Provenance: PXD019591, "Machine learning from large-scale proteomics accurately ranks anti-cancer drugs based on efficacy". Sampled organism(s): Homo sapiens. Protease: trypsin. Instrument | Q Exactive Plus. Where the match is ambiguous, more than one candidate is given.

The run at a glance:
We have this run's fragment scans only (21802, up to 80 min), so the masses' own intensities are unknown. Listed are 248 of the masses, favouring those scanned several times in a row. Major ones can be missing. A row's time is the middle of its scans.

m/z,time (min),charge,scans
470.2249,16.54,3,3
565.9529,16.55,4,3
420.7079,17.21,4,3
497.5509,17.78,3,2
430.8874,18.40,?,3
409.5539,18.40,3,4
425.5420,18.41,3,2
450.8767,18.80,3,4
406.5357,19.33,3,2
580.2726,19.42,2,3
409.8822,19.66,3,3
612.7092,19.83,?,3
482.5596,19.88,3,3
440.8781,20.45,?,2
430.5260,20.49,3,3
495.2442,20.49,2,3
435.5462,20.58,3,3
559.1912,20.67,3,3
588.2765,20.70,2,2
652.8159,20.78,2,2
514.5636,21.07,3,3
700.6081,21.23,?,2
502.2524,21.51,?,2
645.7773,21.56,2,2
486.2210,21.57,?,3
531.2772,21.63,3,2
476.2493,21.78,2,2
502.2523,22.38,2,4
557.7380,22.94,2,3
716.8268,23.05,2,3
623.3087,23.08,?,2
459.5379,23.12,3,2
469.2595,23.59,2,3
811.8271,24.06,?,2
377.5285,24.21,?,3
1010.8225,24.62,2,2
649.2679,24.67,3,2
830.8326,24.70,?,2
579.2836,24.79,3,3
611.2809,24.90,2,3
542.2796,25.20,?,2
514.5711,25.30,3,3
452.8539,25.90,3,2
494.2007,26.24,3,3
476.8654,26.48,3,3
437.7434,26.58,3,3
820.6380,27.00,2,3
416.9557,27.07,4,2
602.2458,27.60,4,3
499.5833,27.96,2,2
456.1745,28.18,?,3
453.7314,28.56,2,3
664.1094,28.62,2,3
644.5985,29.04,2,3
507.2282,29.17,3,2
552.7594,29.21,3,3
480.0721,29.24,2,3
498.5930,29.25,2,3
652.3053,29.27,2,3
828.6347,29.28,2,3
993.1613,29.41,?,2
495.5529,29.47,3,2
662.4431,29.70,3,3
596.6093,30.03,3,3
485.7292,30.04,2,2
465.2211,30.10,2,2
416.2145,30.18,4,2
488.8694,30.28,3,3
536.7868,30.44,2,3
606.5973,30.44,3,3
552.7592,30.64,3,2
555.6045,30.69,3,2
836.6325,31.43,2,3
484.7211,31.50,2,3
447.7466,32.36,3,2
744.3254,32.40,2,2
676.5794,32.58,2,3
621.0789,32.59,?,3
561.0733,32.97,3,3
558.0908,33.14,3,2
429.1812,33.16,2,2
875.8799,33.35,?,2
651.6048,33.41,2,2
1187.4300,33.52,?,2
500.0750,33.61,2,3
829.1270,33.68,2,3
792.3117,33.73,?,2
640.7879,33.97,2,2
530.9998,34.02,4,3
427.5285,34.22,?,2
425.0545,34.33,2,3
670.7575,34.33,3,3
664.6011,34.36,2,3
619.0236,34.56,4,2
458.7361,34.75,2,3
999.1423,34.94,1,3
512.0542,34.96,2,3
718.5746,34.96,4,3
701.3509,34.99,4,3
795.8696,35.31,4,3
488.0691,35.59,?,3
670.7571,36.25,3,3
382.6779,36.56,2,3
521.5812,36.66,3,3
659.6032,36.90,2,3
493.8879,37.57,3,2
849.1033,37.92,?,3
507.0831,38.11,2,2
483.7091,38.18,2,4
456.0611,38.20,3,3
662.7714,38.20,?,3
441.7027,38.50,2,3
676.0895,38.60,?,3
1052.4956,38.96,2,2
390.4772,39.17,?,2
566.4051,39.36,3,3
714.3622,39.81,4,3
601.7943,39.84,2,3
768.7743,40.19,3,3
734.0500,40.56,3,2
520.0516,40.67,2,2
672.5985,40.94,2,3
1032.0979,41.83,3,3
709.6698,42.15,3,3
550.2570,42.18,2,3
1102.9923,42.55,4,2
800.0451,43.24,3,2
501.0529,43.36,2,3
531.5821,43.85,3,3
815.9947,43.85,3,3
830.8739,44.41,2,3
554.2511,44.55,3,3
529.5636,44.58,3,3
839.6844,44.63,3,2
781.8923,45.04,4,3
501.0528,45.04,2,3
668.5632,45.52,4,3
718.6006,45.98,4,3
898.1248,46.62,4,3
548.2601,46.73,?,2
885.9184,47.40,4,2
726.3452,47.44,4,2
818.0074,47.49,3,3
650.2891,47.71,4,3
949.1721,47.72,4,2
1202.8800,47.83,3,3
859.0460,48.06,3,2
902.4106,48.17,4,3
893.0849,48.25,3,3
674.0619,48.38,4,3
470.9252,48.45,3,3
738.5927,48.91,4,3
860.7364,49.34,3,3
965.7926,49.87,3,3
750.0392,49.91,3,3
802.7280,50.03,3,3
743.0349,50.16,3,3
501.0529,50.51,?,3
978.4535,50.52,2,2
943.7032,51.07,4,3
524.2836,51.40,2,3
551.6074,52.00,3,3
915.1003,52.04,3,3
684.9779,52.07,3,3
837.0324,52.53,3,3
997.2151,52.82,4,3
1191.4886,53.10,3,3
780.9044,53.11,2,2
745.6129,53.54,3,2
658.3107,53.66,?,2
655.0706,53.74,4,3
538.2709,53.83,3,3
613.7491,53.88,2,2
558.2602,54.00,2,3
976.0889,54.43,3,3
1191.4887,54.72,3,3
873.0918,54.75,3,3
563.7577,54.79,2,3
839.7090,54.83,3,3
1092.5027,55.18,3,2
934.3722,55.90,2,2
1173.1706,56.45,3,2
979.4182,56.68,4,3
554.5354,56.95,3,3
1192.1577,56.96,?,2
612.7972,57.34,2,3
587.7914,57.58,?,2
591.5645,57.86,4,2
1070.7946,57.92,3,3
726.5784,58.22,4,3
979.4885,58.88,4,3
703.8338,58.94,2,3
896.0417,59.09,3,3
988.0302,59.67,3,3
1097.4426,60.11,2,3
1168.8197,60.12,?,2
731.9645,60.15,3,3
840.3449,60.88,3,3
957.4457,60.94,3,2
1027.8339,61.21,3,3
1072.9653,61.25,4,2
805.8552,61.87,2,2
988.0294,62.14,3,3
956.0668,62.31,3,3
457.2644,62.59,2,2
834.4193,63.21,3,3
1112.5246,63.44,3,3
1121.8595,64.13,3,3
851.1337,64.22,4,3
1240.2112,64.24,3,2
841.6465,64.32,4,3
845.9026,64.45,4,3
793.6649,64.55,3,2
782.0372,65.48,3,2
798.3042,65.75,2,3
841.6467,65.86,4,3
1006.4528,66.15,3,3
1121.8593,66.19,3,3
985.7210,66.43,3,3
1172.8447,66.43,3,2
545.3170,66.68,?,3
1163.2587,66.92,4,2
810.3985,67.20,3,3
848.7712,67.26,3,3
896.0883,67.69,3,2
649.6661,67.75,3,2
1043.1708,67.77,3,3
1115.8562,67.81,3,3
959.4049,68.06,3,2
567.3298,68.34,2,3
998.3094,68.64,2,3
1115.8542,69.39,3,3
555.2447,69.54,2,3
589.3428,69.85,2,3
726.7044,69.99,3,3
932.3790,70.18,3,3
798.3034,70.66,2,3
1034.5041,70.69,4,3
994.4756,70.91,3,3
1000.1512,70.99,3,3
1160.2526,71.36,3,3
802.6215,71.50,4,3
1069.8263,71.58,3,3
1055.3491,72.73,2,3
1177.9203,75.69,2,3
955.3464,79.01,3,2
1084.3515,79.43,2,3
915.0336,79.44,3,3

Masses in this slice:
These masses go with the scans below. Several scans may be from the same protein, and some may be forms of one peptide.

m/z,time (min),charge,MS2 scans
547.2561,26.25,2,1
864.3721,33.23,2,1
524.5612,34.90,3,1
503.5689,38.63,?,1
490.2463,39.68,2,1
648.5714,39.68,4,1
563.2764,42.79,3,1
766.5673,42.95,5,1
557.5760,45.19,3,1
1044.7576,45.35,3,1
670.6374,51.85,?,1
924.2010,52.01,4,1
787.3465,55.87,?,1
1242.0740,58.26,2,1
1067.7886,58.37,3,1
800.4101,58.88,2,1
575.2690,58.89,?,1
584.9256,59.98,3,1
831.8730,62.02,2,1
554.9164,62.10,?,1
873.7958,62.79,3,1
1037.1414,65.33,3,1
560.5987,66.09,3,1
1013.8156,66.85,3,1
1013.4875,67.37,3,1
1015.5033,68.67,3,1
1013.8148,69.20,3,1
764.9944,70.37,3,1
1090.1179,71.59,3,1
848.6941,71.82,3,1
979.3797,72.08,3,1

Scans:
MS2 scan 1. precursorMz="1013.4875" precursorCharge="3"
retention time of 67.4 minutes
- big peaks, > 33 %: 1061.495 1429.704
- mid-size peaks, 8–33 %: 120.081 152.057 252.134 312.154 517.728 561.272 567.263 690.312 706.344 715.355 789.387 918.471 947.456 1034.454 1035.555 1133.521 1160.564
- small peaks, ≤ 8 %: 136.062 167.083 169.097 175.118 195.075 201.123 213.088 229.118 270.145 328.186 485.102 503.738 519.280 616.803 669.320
ID: S[Phospho]PSQSSLPAVVVETFPATVNGTVEGGSGAGR (confidence 70%) or SPSQSS[Phospho]LPAVVVETFPATVNGTVEGGSGAGR (confidence 5%) or SPSQS[Phospho]SLPAVVVETFPATVNGTVEGGSGAGR (confidence 5%) or SPS[Phospho]QSSLPAVVVETFPATVNGTVEGGSGAGR (confidence 5%)
Positional isomers that this scan does not fully resolve.
Protein: a variant or close relative of Myc box-dependent-interacting protein 1 (BIN1, O00499)
Labelled peaks under the best match: 175.12 is y1+ | 561.27 is y7+ | 690.31 is y8+ | 789.39 is y9+ | 947.46 is y11+ | 1061.50 is y12+ | 1160.56 is y13+ | 1429.70 is y16+ | 715.36 is y16++ | 1034.45 is b10+ | 1133.52 is b11+ | 706.34 is y16-H2O++ | 167.08 is b2-H3PO4+ | 669.32 is b7-H3PO4+ | 1035.56 is b11-H3PO4+ | 169.10 is internal PA | 201.12 is internal SL | 229.12 is internal VE | 252.13 is internal PAT-H2O | 270.15 is internal PAT | 328.19 is internal VVE | 120.08 is imm F

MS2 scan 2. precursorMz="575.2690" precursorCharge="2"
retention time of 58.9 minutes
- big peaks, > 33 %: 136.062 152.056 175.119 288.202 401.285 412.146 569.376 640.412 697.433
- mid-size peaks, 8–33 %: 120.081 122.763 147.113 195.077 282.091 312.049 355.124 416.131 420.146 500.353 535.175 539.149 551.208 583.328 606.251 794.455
ID: [Gln->pyro-Glu]-QENGAS[Phospho]VILR (confidence 99%)
Protein: Elongation factor 1-delta (EEF1D, P29692)
Labelled peaks: 175.12 is y1+ | 288.20 is y2+ | 401.29 is y3+ | 500.35 is y4+ | 355.12 is b3+ | 412.15 is b4+ | 569.38 is y5-H3PO4+ | 640.41 is y6-H3PO4+ | 697.43 is y7-H3PO4+

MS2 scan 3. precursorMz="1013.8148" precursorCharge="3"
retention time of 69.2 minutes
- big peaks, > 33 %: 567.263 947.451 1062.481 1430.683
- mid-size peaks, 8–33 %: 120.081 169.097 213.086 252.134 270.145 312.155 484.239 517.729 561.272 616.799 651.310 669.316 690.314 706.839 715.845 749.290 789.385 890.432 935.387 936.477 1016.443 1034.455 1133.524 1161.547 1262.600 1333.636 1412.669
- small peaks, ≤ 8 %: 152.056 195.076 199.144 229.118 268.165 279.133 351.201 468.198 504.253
ID: SPS[Phospho]QSSLPAVVVETFPATVN[Deamidated]GTVEGGSGAGR (confidence 90%)
Protein: a variant or close relative of Myc box-dependent-interacting protein 1 (BIN1, O00499)
Labelled peaks: 504.25 is y6+ | 561.27 is y7+ | 690.31 is y8+ | 789.39 is y9+ | 890.43 is y10+ | 947.45 is y11+ | 1062.48 is y12+ | 1161.55 is y13+ | 1262.60 is y14+ | 1333.64 is y15+ | 1430.68 is y16+ | 715.85 is y16++ | 935.39 is b9+ | 1034.46 is b10+ | 1133.52 is b11+ | 1412.67 is y16-H2O+ | 706.84 is y16-H2O++ | 669.32 is b7-H3PO4+ | 749.29 is b7-H2O+ | 936.48 is b10-H3PO4+ | 1016.44 is b10-H2O+ | 169.10 is internal PA | 199.14 is internal VV | 229.12 is internal VE | 252.13 is internal PAT-H2O | 268.17 is internal PAV | 270.15 is internal PAT | 484.24 is internal PATVN[Deamidated] | 120.08 is imm F

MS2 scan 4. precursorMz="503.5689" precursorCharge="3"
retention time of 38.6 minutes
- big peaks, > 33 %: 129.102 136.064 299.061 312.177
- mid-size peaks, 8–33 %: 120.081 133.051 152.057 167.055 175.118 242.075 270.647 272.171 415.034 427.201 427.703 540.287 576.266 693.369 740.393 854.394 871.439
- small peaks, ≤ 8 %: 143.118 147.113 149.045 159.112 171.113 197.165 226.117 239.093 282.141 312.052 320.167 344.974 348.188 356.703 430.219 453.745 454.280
ID: KLESVGS[Phospho]GMLDHR (confidence 98%)
Protein: Amyloid-beta A4 precursor protein-binding family A member 2 (APBA2, Q99767)
Labelled peaks: 175.12 is y1+ | 312.18 is y2+ | 427.20 is y3+ | 540.29 is y4+ | 270.65 is y4++ | 854.39 is y8-H3PO4+ | 427.70 is y8-H3PO4++ | 740.39 is b8-H3PO4+ | 871.44 is b9-H3PO4+

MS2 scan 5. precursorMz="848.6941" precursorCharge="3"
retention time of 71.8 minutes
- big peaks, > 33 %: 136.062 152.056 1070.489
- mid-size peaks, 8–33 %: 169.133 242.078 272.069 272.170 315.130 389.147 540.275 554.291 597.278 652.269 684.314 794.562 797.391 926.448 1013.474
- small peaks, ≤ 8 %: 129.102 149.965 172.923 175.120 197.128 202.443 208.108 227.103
ID: N[Deamidated]GS[Phospho]LQS[Phospho]LSVGSSPVGSEISMQYR (confidence 85%)
Protein: Protein AF-10 (MLLT10, P55197)
Labelled peaks: 175.12 is y1+ | 597.28 is y4+ | 684.31 is y5+ | 797.39 is y6+ | 926.45 is y7+ | 1013.47 is y8+ | 1070.49 is y9+ | 242.08 is b3-H3PO4+ | 169.13 is internal PV-CO | 197.13 is internal PV

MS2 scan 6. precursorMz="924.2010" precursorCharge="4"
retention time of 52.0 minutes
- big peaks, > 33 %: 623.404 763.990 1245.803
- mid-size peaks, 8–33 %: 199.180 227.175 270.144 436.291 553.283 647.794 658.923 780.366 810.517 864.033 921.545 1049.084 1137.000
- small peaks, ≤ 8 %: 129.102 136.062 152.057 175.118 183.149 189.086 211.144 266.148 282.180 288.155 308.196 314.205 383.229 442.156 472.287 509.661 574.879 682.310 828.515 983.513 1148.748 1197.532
ID: ILSS[Phospho]MGNDDKSSIAGS[Phospho]EDAEPLAPPIKPIKPVTR (confidence 25%) or ILSSMGNDDKSS[Phospho]IAGS[Phospho]EDAEPLAPPIKPIKPVTR (confidence 25%) or ILSSMGNDDKS[Phospho]SIAGS[Phospho]EDAEPLAPPIKPIKPVTR (confidence 25%)
Positional isomers that this scan does not fully resolve.
Protein: Histone-lysine N-methyltransferase 2A (KMT2A, Q03164), if the peptide is right
Labelled peaks under the best match: 175.12 is y1+ | 472.29 is y4+ | 810.52 is y7+ | 1148.75 is y10+ | 574.88 is y10++ | 1245.80 is y11+ | 623.40 is y11++ | 658.92 is y12++ | 763.99 is y14++ | 509.66 is y14+++ | 828.52 is y15++ | 864.03 is y16++ | 921.55 is y17++ | 227.18 is b2+ | 314.21 is b3+ | 1049.08 is y20-H3PO4++ | 383.23 is b4-H3PO4+ | 199.18 is a2+ | 183.15 is internal PL-CO | 211.14 is internal PL | 266.15 is internal APP | 270.14 is internal SSI-H2O | 282.18 is internal PLA | 288.16 is internal SSI | 308.20 is internal PPI | 436.29 is internal PPIK

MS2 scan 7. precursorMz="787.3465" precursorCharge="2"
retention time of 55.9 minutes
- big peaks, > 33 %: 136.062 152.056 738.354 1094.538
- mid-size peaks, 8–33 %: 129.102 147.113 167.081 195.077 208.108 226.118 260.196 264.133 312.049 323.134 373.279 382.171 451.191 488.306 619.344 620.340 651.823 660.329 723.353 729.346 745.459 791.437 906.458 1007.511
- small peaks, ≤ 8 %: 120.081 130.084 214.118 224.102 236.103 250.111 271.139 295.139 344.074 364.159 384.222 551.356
ID: SS[Phospho]PQSTDTAMDLLK (confidence 85%) or S[Phospho]SPQSTDTAMDLLK (confidence 15%)
Positional isomers that this scan does not fully resolve.
Protein: HMG domain-containing protein 4 (HMGXB4, Q9UGU5)
Labelled peaks under the best match: 147.11 is y1+ | 260.20 is y2+ | 373.28 is y3+ | 488.31 is y4+ | 619.34 is y5+ | 791.44 is y7+ | 906.46 is y8+ | 1007.51 is y9+ | 1094.54 is y10+ | 660.33 is y12++ | 129.10 is y1-H2O+ | 130.08 is y1-NH3+ | 651.82 is y12-NH3++ | 382.17 is b4-H3PO4+ | 738.35 is precursor-H3PO4++ | 226.12 is internal PQ

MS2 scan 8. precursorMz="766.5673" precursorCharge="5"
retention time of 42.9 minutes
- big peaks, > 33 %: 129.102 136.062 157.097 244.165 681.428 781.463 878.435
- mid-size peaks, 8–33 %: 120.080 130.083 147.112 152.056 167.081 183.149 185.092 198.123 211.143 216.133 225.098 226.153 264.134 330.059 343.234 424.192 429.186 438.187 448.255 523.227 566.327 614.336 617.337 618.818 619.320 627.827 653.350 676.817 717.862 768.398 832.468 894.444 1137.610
ID: S[Phospho]PQNSHSHSTPSSSVRPNSPSPTALAFGDHPIVQPK (confidence 20%) or SPQNSHSHST[Phospho]PSSSVRPNSPSPTALAFGDHPIVQPK (confidence 10%) or SPQNSHS[Phospho]HSTPSSSVRPNSPSPTALAFGDHPIVQPK (confidence 5%) or SPQNS[Phospho]HSHSTPSSSVRPNSPSPTALAFGDHPIVQPK (confidence 5%)
Positional isomers that this scan does not fully resolve.
Protein: Serine/threonine-protein kinase tousled-like 1 (TLK1, Q9UKI8), if the peptide is right
Labelled peaks under the best match: 147.11 is y1+ | 244.17 is y2+ | 681.43 is y6+ | 1137.61 is y10+ | 129.10 is y1-H2O+ | 226.15 is y2-H2O+ | 167.08 is b2-H3PO4+ | 429.19 is b8-H3PO4++ | 523.23 is b10-H3PO4++ | 120.08 is imm F

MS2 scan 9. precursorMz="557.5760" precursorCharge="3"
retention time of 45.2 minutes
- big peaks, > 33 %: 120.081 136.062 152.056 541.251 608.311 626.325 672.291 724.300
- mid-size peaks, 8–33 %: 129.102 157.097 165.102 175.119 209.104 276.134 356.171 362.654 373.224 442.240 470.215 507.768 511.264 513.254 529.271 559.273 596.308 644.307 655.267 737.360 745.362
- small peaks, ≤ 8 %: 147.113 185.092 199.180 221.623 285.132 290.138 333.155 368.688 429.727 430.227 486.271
ID: AHFNAMFQPSS[Phospho]PTR (confidence 95%)
Protein: General transcription factor 3C polypeptide 2 (GTF3C2, Q8WUA4)
Labelled peaks: 175.12 is y1+ | 724.30 is y6+ | 362.65 is y6++ | 209.10 is b2+ | 356.17 is b3+ | 470.22 is b4+ | 541.25 is b5+ | 672.29 is b6+ | 442.24 is y4-H3PO4+ | 221.62 is y4-H3PO4++ | 529.27 is y5-H3PO4+ | 626.33 is y6-H3PO4+ | 655.27 is b6-NH3+ | 513.25 is a5+ | 157.10 is internal PS-CO | 185.09 is internal PS | 276.13 is internal FQ | 285.13 is internal HF | 333.16 is internal FNA | 120.08 is imm F

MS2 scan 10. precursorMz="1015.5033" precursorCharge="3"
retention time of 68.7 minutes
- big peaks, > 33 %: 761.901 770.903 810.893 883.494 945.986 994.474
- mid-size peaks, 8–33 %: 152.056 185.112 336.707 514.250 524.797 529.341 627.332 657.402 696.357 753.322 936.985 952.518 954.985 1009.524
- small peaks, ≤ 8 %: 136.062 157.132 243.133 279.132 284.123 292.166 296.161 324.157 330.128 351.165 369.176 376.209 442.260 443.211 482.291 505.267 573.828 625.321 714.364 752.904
ID: ALEEALSIQTPPSSPPTAFGS[Phospho]PEGAGALLR (confidence 90%)
Protein: TNFAIP3-interacting protein 1 (TNIP1, Q15025)
Labelled peaks: 529.34 is y5+ | 657.40 is y7+ | 883.49 is y9+ | 810.89 is y16++ | 443.21 is b4+ | 514.25 is b5+ | 627.33 is b6+ | 714.36 is b7+ | 952.52 is y10-H3PO4+ | 1009.52 is y11-H3PO4+ | 505.27 is y11-H3PO4++ | 761.90 is y16-H3PO4++ | 945.99 is y20-H3PO4++ | 296.16 is b3-H2O+ | 696.36 is b7-H2O+ | 157.13 is a2+ | 243.13 is internal LE | 284.12 is internal PEG | 330.13 is internal EEA | 369.18 is internal PPSS

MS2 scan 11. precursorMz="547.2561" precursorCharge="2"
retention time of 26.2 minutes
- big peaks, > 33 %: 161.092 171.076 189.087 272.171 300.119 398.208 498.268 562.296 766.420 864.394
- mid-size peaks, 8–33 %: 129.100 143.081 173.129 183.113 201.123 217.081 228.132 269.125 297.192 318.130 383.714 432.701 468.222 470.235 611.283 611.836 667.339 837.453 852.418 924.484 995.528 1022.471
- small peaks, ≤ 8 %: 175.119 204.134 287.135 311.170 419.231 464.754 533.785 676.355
ID: ASAPAKES[Phospho]PR (confidence 99%)
Protein: Treacle protein (TCOF1, Q13428)
Labelled peaks: 175.12 is y1+ | 272.17 is y2+ | 864.39 is y7+ | 432.70 is y7++ | 468.22 is y8++ | 1022.47 is y9+ | 398.21 is b5+ | 470.24 is y4-H3PO4+ | 766.42 is y7-H3PO4+ | 383.71 is y7-H3PO4++ | 837.45 is y8-H3PO4+ | 419.23 is y8-H3PO4++ | 924.48 is y9-H3PO4+ | 498.27 is precursor-H3PO4++ | 297.19 is internal PAK

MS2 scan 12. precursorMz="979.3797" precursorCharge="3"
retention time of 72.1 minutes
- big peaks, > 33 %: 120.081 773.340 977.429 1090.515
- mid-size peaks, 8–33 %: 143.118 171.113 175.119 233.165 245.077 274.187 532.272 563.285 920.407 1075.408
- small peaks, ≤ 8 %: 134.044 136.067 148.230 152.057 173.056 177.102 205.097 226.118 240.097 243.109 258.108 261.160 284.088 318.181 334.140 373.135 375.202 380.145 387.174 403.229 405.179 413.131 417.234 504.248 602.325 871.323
ID: AVFGES[Phospho]GGGGGSGEDEQFLGFGS[Phospho]DEEVR (confidence 60%) or AVFGESGGGGGS[Phospho]GEDEQFLGFGS[Phospho]DEEVR (confidence 30%)
Positional isomers that this scan does not fully resolve.
Protein: Histone-lysine N-methyltransferase 2A (KMT2A, Q03164)
Labelled peaks under the best match: 175.12 is y1+ | 274.19 is y2+ | 403.23 is y3+ | 532.27 is y4+ | 871.32 is y7+ | 1075.41 is y9+ | 171.11 is b2+ | 318.18 is b3+ | 375.20 is b4+ | 504.25 is b5+ | 773.34 is y7-H3PO4+ | 387.17 is y7-H3PO4++ | 920.41 is y8-H3PO4+ | 977.43 is y9-H3PO4+ | 1090.52 is y10-H3PO4+ | 143.12 is a2+ | 177.10 is internal FG-CO | 205.10 is internal FG | 233.17 is internal FL-CO | 240.10 is internal EQ-H2O | 245.08 is internal ED | 258.11 is internal EQ | 261.16 is internal FL | 334.14 is internal FGE | 373.14 is internal DEQ | 405.18 is internal EQF | 120.08 is imm F

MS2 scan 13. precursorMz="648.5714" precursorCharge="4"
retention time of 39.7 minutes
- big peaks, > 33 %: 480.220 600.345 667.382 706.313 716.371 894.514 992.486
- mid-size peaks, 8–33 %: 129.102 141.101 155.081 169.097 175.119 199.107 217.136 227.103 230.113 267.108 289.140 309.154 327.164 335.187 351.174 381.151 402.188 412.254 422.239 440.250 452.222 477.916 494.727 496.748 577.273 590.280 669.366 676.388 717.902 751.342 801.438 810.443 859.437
ID: VNHEPEPAGGATPGATLPKS[Phospho]PSQLR (confidence 99%)
Protein: Myc box-dependent-interacting protein 1 (BIN1, O00499)
Labelled peaks: 175.12 is y1+ | 600.35 is y5+ | 992.49 is y8+ | 496.75 is y8++ | 716.37 is y13++ | 477.92 is y13+++ | 859.44 is y17++ | 351.17 is b3+ | 480.22 is b4+ | 577.27 is b5+ | 289.14 is b5++ | 706.31 is b6+ | 402.19 is b7++ | 494.73 is b10++ | 669.37 is y6-H3PO4+ | 335.19 is y6-H3PO4++ | 894.51 is y8-H3PO4+ | 667.38 is y13-H3PO4++ | 717.90 is y14-H3PO4++ | 810.44 is y17-H3PO4++ | 452.22 is a4+ | 141.10 is internal PA-CO | 155.08 is internal PG | 169.10 is internal PA | 199.11 is internal TP | 227.10 is internal EP | 230.11 is internal GAT | 267.11 is internal HE | 327.16 is internal GATP | 381.15 is internal NHE | 440.25 is internal PGATL

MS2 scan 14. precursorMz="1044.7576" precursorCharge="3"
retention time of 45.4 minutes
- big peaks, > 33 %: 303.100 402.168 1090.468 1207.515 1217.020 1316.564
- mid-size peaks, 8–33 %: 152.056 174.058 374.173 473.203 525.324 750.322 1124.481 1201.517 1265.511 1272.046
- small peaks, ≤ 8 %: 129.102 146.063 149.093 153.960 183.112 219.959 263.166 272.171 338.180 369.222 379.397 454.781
ID: [Acetyl]-MEVAEPSS[Phospho]PTEEEEEEEEHSAEPRPR (confidence 75%) or [Acetyl]-MEVAEPS[Phospho]SPTEEEEEEEEHSAEPRPR (confidence 15%)
Positional isomers that this scan does not fully resolve.
Protein: BRISC and BRCA1-A complex member 1 (BABAM1, Q9NWV8)
Labelled peaks under the best match: 272.17 is y2+ | 525.32 is y4+ | 263.17 is y4++ | 1090.47 is y18++ | 174.06 is b1+ | 303.10 is b2+ | 402.17 is b3+ | 473.20 is b4+ | 1217.02 is y21-H3PO4++ | 146.06 is a1+ | 374.17 is a3+

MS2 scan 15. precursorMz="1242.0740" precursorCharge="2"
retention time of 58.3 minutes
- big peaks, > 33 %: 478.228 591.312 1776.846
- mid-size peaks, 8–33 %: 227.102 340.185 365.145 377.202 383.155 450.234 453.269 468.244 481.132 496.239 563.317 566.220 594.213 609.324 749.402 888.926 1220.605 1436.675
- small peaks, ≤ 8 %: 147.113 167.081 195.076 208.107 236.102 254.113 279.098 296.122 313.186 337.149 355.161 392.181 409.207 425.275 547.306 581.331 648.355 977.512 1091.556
ID: SS[Phospho]PELLPSGVTDENEVTTAVTEK (confidence 75%) or S[Phospho]SPELLPSGVTDENEVTTAVTEK (confidence 25%)
Positional isomers that this scan does not fully resolve.
Protein: Epidermal growth factor receptor substrate 15 (EPS15, P42566)
Labelled peaks under the best match: 147.11 is y1+ | 377.20 is y3+ | 547.31 is y5+ | 648.36 is y6+ | 749.40 is y7+ | 977.51 is y9+ | 1091.56 is y10+ | 1220.61 is y11+ | 1436.68 is y13+ | 1776.85 is y17+ | 888.93 is y17++ | 481.13 is b4+ | 594.21 is b5+ | 254.11 is b3-H3PO4+ | 383.16 is b4-H3PO4+ | 496.24 is b5-H3PO4+ | 609.32 is b6-H3PO4+ | 566.22 is a5+ | 227.10 is internal PE | 340.19 is internal PEL | 453.27 is internal PELL

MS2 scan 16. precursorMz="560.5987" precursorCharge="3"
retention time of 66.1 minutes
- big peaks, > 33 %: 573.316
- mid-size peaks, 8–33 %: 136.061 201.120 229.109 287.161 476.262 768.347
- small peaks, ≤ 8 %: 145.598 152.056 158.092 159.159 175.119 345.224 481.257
ID: DLIS[Phospho]NNEQLPMLGR (confidence 90%)
Protein: HLA class II histocompatibility antigen gamma chain (CD74, P04233)
Labelled peaks: 175.12 is y1+ | 345.22 is y3+ | 476.26 is y4+ | 573.32 is y5+ | 287.16 is y5++ | 158.09 is y1-NH3+ | 768.35 is b7-H3PO4+ | 201.12 is a2+

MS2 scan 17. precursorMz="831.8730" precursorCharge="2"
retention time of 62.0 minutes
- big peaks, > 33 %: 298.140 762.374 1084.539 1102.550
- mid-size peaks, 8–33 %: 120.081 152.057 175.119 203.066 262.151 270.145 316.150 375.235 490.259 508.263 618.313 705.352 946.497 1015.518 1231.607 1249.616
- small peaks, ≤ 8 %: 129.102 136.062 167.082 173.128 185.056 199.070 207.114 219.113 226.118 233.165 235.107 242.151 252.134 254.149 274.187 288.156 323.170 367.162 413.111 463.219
ID: DSLFSS[Phospho]LAGSQDLSR (confidence 99%)
Protein: Rho guanine nucleotide exchange factor 18 (ARHGEF18, Q6ZSZ5)
Labelled peaks: 175.12 is y1+ | 262.15 is y2+ | 375.24 is y3+ | 490.26 is y4+ | 705.35 is y6+ | 762.37 is y7+ | 946.50 is y9+ | 203.07 is b2+ | 316.15 is b3+ | 463.22 is b4+ | 1015.52 is y10-H3PO4+ | 508.26 is y10-H3PO4++ | 1102.55 is y11-H3PO4+ | 1249.62 is y12-H3PO4+ | 185.06 is b2-H2O+ | 298.14 is b3-H2O+ | 288.16 is a3+ | 207.11 is internal FS-CO | 235.11 is internal FS | 242.15 is internal LAG | 120.08 is imm F

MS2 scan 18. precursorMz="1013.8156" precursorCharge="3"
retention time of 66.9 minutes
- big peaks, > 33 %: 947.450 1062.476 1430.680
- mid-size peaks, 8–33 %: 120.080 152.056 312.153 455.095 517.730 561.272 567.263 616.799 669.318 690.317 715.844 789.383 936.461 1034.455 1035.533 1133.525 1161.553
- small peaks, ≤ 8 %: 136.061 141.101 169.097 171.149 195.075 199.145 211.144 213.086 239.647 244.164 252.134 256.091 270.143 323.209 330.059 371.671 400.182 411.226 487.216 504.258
Same precursor as scan 3, but 2 min earlier. A modification may sit on another residue here, which would move the fragments between the two sites. The peaks in common include scan 3's y7+, y8+, y9+, y11+, y12+, y13+, y16+ and y16++.
ID: SPSQSS[Phospho]LPAVVVETFPATVN[Deamidated]GTVEGGSGAGR (confidence 90%)
Protein: a variant or close relative of Myc box-dependent-interacting protein 1 (BIN1, O00499)
Labelled peaks: 504.26 is y6+ | 561.27 is y7+ | 690.32 is y8+ | 789.38 is y9+ | 947.45 is y11+ | 1062.48 is y12+ | 1161.55 is y13+ | 1430.68 is y16+ | 715.84 is y16++ | 400.18 is b4+ | 487.22 is b5+ | 1034.46 is b10+ | 1133.53 is b11+ | 669.32 is b7-H3PO4+ | 936.46 is b10-H3PO4+ | 1035.53 is b11-H3PO4+ | 141.10 is internal PA-CO | 169.10 is internal PA | 171.15 is internal VV-CO | 199.15 is internal VV | 211.14 is internal LP | 252.13 is internal PAT-H2O | 270.14 is internal PAT | 120.08 is imm F

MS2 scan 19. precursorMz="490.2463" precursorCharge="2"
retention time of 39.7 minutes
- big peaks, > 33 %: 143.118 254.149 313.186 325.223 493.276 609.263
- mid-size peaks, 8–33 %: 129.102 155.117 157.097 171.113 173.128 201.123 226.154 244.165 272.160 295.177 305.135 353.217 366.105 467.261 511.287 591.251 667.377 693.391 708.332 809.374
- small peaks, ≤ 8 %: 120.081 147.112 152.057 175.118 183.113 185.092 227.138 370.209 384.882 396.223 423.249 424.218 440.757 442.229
ID: GLTVPTS[Phospho]PK (confidence 99%)
Protein: Programmed cell death protein 4 (PDCD4, Q53EL6)
Labelled peaks: 147.11 is y1+ | 244.17 is y2+ | 609.26 is y5+ | 305.14 is y5++ | 708.33 is y6+ | 809.37 is y7+ | 171.11 is b2+ | 272.16 is b3+ | 129.10 is y1-H2O+ | 226.15 is y2-H2O+ | 227.14 is y2-NH3+ | 313.19 is y3-H3PO4+ | 511.29 is y5-H3PO4+ | 591.25 is y5-H2O+ | 254.15 is b3-H2O+ | 353.22 is b4-H2O+ | 143.12 is a2+ | 173.13 is internal TV-CO | 183.11 is internal TV-H2O | 201.12 is internal TV | 366.11 is internal PTS[Phospho]

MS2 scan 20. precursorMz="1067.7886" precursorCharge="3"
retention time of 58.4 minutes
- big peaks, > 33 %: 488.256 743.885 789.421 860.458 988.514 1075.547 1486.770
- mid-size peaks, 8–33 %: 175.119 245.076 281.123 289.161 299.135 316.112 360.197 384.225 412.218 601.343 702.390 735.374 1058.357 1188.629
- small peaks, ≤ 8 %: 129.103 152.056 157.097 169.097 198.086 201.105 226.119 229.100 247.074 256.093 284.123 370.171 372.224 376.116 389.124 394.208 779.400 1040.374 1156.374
ID: SGEDES[Phospho]QEDVLMDEAPSNLSQASTLQANR (confidence 85%) or S[Phospho]GEDESQEDVLMDEAPSNLSQASTLQANR (confidence 10%)
Positional isomers that this scan does not fully resolve.
Protein: E3 ubiquitin-protein ligase HUWE1 (HUWE1, Q7Z6Z7)
Labelled peaks under the best match: 175.12 is y1+ | 289.16 is y2+ | 360.20 is y3+ | 488.26 is y4+ | 601.34 is y5+ | 702.39 is y6+ | 789.42 is y7+ | 860.46 is y8+ | 988.51 is y9+ | 1075.55 is y10+ | 1188.63 is y11+ | 1486.77 is y14+ | 743.89 is y14++ | 779.40 is y15++ | 389.12 is b4+ | 1156.37 is b10+ | 735.37 is y14-NH3++ | 256.09 is b3-H2O+ | 169.10 is internal AP | 245.08 is internal ED | 247.07 is internal MD | 281.12 is internal PSN-H2O | 299.14 is internal PSN | 316.11 is internal DEA | 370.17 is internal APSN | 376.12 is internal MDE | 412.22 is internal PSNL

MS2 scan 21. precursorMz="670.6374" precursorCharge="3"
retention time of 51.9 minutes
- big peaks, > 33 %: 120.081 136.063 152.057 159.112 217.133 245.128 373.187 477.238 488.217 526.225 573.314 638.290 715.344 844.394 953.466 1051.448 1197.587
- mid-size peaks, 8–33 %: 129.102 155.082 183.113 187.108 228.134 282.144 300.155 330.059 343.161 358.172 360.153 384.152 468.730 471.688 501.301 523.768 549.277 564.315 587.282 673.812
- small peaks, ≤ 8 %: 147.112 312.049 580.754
ID: LNDPFQPFPGNDS[Phospho]PKEK (confidence 90%)
Protein: Epidermal growth factor receptor substrate 15 (EPS15, P42566)
Labelled peaks: 147.11 is y1+ | 501.30 is y4+ | 1051.45 is y9+ | 526.23 is y9++ | 228.13 is b2+ | 343.16 is b3+ | 587.28 is b5+ | 715.34 is b6+ | 129.10 is y1-H2O+ | 953.47 is y9-H3PO4+ | 477.24 is y9-H3PO4++ | 1197.59 is y11-H3PO4+ | 360.15 is internal DPF | 373.19 is internal PFQ | 384.15 is internal PGND | 120.08 is imm F

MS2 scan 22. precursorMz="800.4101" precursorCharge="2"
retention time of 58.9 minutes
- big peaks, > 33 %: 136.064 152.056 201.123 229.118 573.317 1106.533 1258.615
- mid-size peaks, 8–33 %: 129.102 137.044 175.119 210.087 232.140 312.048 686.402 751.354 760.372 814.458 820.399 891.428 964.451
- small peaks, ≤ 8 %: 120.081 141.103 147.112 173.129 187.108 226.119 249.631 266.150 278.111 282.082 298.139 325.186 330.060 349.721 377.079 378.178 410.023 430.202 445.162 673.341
ID: DLISNNEQLPMLGR (confidence 99%)
Protein: HLA class II histocompatibility antigen gamma chain (CD74, P04233)
Labelled peaks: 175.12 is y1+ | 232.14 is y2+ | 573.32 is y5+ | 686.40 is y6+ | 814.46 is y7+ | 1258.62 is y11+ | 229.12 is b2+ | 201.12 is a2+

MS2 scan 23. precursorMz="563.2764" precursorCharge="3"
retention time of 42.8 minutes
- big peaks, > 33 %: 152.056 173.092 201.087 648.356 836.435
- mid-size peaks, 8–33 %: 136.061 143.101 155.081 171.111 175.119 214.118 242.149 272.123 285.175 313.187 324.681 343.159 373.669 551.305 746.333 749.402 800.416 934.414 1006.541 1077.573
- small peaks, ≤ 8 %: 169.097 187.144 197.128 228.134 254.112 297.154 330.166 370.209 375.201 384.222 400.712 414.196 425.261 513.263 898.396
ID: AEAAAVAGLSTPGS[Phospho]LHR (confidence 99%)
Protein: Arf-GAP with GTPase, ANK repeat and PH domain-containing protein 2 (AGAP2, Q99490)
Labelled peaks: 175.12 is y1+ | 425.26 is y3+ | 746.33 is y6+ | 373.67 is y6++ | 934.41 is y8+ | 201.09 is b2+ | 272.12 is b3+ | 343.16 is b4+ | 414.20 is b5+ | 513.26 is b6+ | 551.31 is y5-H3PO4+ | 648.36 is y6-H3PO4+ | 324.68 is y6-H3PO4++ | 749.40 is y7-H3PO4+ | 375.20 is y7-H3PO4++ | 836.44 is y8-H3PO4+ | 1006.54 is y10-H3PO4+ | 1077.57 is y11-H3PO4+ | 254.11 is b3-H2O+ | 173.09 is a2+ | 155.08 is internal PG | 171.11 is internal AV | 214.12 is internal AAA | 228.13 is internal VAG | 242.15 is internal AAV | 313.19 is internal AAAV

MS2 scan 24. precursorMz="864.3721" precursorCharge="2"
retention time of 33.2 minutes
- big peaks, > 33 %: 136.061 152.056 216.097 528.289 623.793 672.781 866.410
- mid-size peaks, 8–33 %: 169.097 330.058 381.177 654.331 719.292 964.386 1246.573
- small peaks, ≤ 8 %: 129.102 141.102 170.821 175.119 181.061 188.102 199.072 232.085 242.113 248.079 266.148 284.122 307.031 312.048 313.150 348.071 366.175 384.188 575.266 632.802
ID: SQPAPPADPDGS[Phospho]PGGAAR (confidence 90%)
Protein: Protein lyl-1 (LYL1, P12980)
Labelled peaks: 175.12 is y1+ | 528.29 is y6+ | 964.39 is y10+ | 672.78 is y14++ | 216.10 is b2+ | 313.15 is b3+ | 384.19 is b4+ | 654.33 is y8-H3PO4+ | 866.41 is y10-H3PO4+ | 575.27 is y13-H3PO4++ | 1246.57 is y14-H3PO4+ | 623.79 is y14-H3PO4++ | 199.07 is b2-NH3+ | 366.18 is b4-H2O+ | 188.10 is a2+ | 141.10 is internal PA-CO | 169.10 is internal PA | 266.15 is internal PAP | 284.12 is internal PAD | 381.18 is internal PPAD

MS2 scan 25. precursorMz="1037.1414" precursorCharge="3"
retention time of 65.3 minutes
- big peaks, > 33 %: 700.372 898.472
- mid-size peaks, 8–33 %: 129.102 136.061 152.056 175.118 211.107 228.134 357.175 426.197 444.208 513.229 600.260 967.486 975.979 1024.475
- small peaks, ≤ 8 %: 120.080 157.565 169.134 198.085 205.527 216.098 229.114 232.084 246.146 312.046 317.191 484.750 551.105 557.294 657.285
ID: [Acetyl]-SVQSSSGSLEGPPSWSQLSTS[Phospho]PTPGSAAAAR (confidence 85%)
Protein: Serine/threonine-protein kinase tousled-like 1 (TLK1, Q9UKI8)
Labelled peaks: 175.12 is y1+ | 317.19 is y3+ | 700.37 is y8+ | 898.47 is y10+ | 229.11 is b2+ | 357.18 is b3+ | 444.21 is b4+ | 967.49 is y11-H3PO4+ | 975.98 is y20-H3PO4++ | 211.11 is b2-H2O+ | 426.20 is b4-H2O+ | 513.23 is b5-H2O+ | 600.26 is b6-H2O+ | 657.29 is b7-H2O+ | 198.09 is internal QS-H2O | 216.10 is internal QS | 228.13 is internal VQ

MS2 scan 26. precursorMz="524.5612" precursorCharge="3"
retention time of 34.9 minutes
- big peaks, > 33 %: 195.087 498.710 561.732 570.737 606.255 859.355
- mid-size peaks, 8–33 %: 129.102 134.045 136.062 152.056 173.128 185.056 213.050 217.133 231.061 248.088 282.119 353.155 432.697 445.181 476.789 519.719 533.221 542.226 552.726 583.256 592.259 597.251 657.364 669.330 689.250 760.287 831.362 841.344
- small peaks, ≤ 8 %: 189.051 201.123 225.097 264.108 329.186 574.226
ID: HGSYEDAVHSGALND (confidence 99%)
Protein: T-complex protein 1 subunit alpha (TCP1, P17987)
Labelled peaks: 134.05 is y1+ | 248.09 is y2+ | 195.09 is b2+ | 282.12 is b3+ | 445.18 is b4+ | 574.23 is b5+ | 689.25 is b6+ | 760.29 is b7+ | 859.36 is b8+ | 498.71 is b9++ | 542.23 is b10++ | 570.74 is b11++ | 606.26 is b12++ | 231.06 is y2-NH3+ | 264.11 is b3-H2O+ | 841.34 is b8-H2O+ | 533.22 is b10-H2O++ | 561.73 is b11-H2O++ | 597.25 is b12-H2O++ | 831.36 is a8+ | 225.10 is internal HS | 353.16 is internal HSGA

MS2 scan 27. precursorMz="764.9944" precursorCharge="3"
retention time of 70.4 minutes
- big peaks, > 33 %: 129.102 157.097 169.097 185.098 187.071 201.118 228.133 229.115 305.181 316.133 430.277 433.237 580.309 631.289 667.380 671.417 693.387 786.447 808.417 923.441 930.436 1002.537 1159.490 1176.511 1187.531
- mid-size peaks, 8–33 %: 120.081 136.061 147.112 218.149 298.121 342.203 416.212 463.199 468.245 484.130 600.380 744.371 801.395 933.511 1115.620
ID: SPMFPALGEASS[Phospho]DDDLFQSAK (confidence 50%) or SPMFPALGEAS[Phospho]SDDDLFQSAK (confidence 50%)
Positional isomers that this scan does not fully resolve.
Protein: WASH complex subunit 2A (WASHC2A, Q641Q2) (or a close relative)
Labelled peaks under the best match: 147.11 is y1+ | 218.15 is y2+ | 305.18 is y3+ | 433.24 is y4+ | 580.31 is y5+ | 693.39 is y6+ | 808.42 is y7+ | 923.44 is y8+ | 316.13 is b3+ | 463.20 is b4+ | 631.29 is b6+ | 744.37 is b7+ | 801.40 is b8+ | 930.44 is b9+ | 129.10 is y1-H2O+ | 416.21 is y4-NH3+ | 298.12 is b3-H2O+ | 157.10 is a2+ | 169.10 is internal PA | 187.07 is internal GE | 468.25 is internal PALGE | 120.08 is imm F

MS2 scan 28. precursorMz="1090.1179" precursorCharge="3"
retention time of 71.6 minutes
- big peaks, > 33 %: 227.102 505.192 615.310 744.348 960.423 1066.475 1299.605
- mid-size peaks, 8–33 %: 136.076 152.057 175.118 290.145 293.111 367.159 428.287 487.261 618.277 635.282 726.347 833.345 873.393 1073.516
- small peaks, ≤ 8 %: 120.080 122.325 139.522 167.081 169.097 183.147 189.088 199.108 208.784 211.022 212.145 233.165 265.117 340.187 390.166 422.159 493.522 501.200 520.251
ID: YEEPEYDIPAFGFDS[Phospho]EPELSEEPVEDR (confidence 85%)
Protein: SH3 and PX domain-containing protein 2A (SH3PXD2A, Q5TCZ1)
Labelled peaks: 175.12 is y1+ | 290.15 is y2+ | 615.31 is y5+ | 744.35 is y6+ | 873.39 is y7+ | 960.42 is y8+ | 1073.52 is y9+ | 1299.61 is y11+ | 293.11 is b2+ | 422.16 is b3+ | 726.35 is y6-H2O+ | 1066.48 is y19-H3PO4++ | 501.20 is b4-H2O+ | 265.12 is a2+ | 169.10 is internal PA | 199.11 is internal EP-CO | 227.10 is internal EP | 340.19 is internal PEL | 390.17 is internal PEY | 505.19 is internal PEYD | 520.25 is internal PAFGF | 618.28 is internal PEYDI | 635.28 is internal PAFGFD | 120.08 is imm F | 136.08 is imm Y

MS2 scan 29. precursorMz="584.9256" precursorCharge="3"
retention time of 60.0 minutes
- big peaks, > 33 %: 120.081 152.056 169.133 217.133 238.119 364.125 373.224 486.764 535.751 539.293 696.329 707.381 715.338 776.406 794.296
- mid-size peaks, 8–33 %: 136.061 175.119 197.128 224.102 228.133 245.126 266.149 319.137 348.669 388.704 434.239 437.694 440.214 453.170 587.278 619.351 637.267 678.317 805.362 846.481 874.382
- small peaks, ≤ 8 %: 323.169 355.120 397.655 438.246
Relative to scan 21, the neutral mass is about 257.14 Da lighter. Recurring here: that scan's b2+, b5+ and b6+. Shifted by that mass, divided by the ion's charge: that scan's y9+ to 794.30 (y7+ here), y9++ to 397.66 (y7++ here).
ID: LNDPFQPFPGNDS[Phospho]PK (confidence 90%)
Protein: Epidermal growth factor receptor substrate 15 (EPS15, P42566)
Labelled peaks: 794.30 is y7+ | 397.66 is y7++ | 228.13 is b2+ | 440.21 is b4+ | 587.28 is b5+ | 715.34 is b6+ | 696.33 is y7-H3PO4+ | 348.67 is y7-H3PO4++ | 120.08 is imm F

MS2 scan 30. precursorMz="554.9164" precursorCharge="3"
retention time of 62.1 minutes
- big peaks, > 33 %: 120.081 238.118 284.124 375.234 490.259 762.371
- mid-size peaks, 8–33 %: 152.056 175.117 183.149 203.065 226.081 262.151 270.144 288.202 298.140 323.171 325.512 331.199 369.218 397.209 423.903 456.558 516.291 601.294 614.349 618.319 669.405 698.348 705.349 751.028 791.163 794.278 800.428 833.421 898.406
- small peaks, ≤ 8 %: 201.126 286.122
ID: DSLFSS[Phospho]LAGSQDLSR (confidence 50%) or DSLFS[Phospho]SLAGSQDLSR (confidence 45%) or DS[Phospho]LFSSLAGSQDLSR (confidence 5%)
Positional isomers that this scan does not fully resolve.
Protein: Rho guanine nucleotide exchange factor 18 (ARHGEF18, Q6ZSZ5)
Labelled peaks under the best match: 175.12 is y1+ | 262.15 is y2+ | 375.23 is y3+ | 490.26 is y4+ | 618.32 is y5+ | 705.35 is y6+ | 762.37 is y7+ | 203.07 is b2+ | 601.29 is y5-NH3+ | 298.14 is b3-H2O+ | 120.08 is imm F

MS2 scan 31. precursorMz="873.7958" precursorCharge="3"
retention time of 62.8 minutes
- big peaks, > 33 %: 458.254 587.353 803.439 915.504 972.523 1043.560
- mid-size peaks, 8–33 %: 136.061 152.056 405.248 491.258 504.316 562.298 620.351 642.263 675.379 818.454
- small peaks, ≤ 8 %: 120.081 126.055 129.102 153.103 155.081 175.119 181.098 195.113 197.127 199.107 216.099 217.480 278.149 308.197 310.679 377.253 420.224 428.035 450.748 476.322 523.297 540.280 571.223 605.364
ID: T[Phospho]PPAAAALGAPPPLVTAAGPPTPPGPPR (confidence 99%)
Protein: Fibrosin-1-like protein (FBRSL1, Q9HCM7)
Labelled peaks: 175.12 is y1+ | 523.30 is y5+ | 620.35 is y6+ | 310.68 is y6++ | 818.45 is y8+ | 915.50 is y9+ | 458.25 is y9++ | 972.52 is y10+ | 1043.56 is y11+ | 181.10 is b2-H3PO4+ | 278.15 is b3-H3PO4+ | 420.22 is b5-H3PO4+ | 491.26 is b6-H3PO4+ | 571.22 is b6-H2O+ | 562.30 is b7-H3PO4+ | 642.26 is b7-H2O+ | 675.38 is b8-H3PO4+ | 803.44 is b10-H3PO4+ | 155.08 is internal GP | 195.11 is internal PP | 199.11 is internal PT | 308.20 is internal PPL | 405.25 is internal PPPL | 504.32 is internal PPPLV | 605.36 is internal PPPLVT

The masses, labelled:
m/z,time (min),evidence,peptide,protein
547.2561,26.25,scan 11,ASAPAKES[Phospho]PR,TCOF1
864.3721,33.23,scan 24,SQPAPPADPDGS[Phospho]PGGAAR,LYL1
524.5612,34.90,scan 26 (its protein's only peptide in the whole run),HGSYEDAVHSGALND,TCP1 (rests on one peptide)
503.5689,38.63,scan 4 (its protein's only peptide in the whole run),KLESVGS[Phospho]GMLDHR,APBA2 (rests on one peptide)
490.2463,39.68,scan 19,GLTVPTS[Phospho]PK,PDCD4
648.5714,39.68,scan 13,VNHEPEPAGGATPGATLPKS[Phospho]PSQLR,BIN1
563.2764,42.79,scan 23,AEAAAVAGLSTPGS[Phospho]LHR,AGAP2
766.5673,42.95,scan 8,S[Phospho]PQNSHSHSTPSSSVRPNSPSPTALAFGDHPIVQPK (only a guess),"TLK1, if the peptide is right"
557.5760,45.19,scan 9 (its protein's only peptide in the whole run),AHFNAMFQPSS[Phospho]PTR,GTF3C2 (rests on one peptide)
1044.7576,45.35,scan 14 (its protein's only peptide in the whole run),[Acetyl]-MEVAEPSS[Phospho]PTEEEEEEEEHSAEPRPR (site uncertain),BABAM1 (rests on one peptide)
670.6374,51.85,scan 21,LNDPFQPFPGNDS[Phospho]PKEK,EPS15
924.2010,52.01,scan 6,ILSS[Phospho]MGNDDKSSIAGS[Phospho]EDAEPLAPPIKPIKPVTR (only a guess),"KMT2A, if the peptide is right"
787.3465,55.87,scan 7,SS[Phospho]PQSTDTAMDLLK (site uncertain),HMGXB4
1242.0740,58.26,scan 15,SS[Phospho]PELLPSGVTDENEVTTAVTEK (site uncertain),EPS15
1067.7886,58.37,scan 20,SGEDES[Phospho]QEDVLMDEAPSNLSQASTLQANR (site uncertain),HUWE1
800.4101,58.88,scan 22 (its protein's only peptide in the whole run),DLISNNEQLPMLGR,CD74 (rests on one peptide)
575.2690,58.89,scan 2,[Gln->pyro-Glu]-QENGAS[Phospho]VILR,EEF1D
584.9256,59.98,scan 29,LNDPFQPFPGNDS[Phospho]PK,EPS15
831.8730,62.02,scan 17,DSLFSS[Phospho]LAGSQDLSR,ARHGEF18
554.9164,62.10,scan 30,DSLFSS[Phospho]LAGSQDLSR (site uncertain),ARHGEF18
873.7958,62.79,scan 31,T[Phospho]PPAAAALGAPPPLVTAAGPPTPPGPPR,FBRSL1
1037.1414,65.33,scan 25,[Acetyl]-SVQSSSGSLEGPPSWSQLSTS[Phospho]PTPGSAAAAR,TLK1
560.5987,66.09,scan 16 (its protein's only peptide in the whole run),DLIS[Phospho]NNEQLPMLGR,CD74 (rests on one peptide)
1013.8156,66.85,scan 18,SPSQSS[Phospho]LPAVVVETFPATVN[Deamidated]GTVEGGSGAGR,a variant or close relative of BIN1
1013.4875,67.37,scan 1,S[Phospho]PSQSSLPAVVVETFPATVNGTVEGGSGAGR (site uncertain),a variant or close relative of BIN1
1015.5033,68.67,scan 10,ALEEALSIQTPPSSPPTAFGS[Phospho]PEGAGALLR,TNIP1
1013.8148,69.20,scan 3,SPS[Phospho]QSSLPAVVVETFPATVN[Deamidated]GTVEGGSGAGR,a variant or close relative of BIN1
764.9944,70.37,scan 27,SPMFPALGEASS[Phospho]DDDLFQSAK (site uncertain),WASHC2A (or a close relative)
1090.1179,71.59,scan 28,YEEPEYDIPAFGFDS[Phospho]EPELSEEPVEDR,SH3PXD2A
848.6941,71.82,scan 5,N[Deamidated]GS[Phospho]LQS[Phospho]LSVGSSPVGSEISMQYR,MLLT10
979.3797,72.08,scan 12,AVFGES[Phospho]GGGGGSGEDEQFLGFGS[Phospho]DEEVR (site uncertain),KMT2A

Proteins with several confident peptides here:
- Scans 1, 3, 13 and 18: 2 peptides of Myc box-dependent-interacting protein 1 (BIN1, O00499) or of its close relatives.
- Scans 15, 21 and 29: 3 peptides of Epidermal growth factor receptor substrate 15 (EPS15, P42566). These scans cover residues 562-584 and 802-818 of its 896 residues.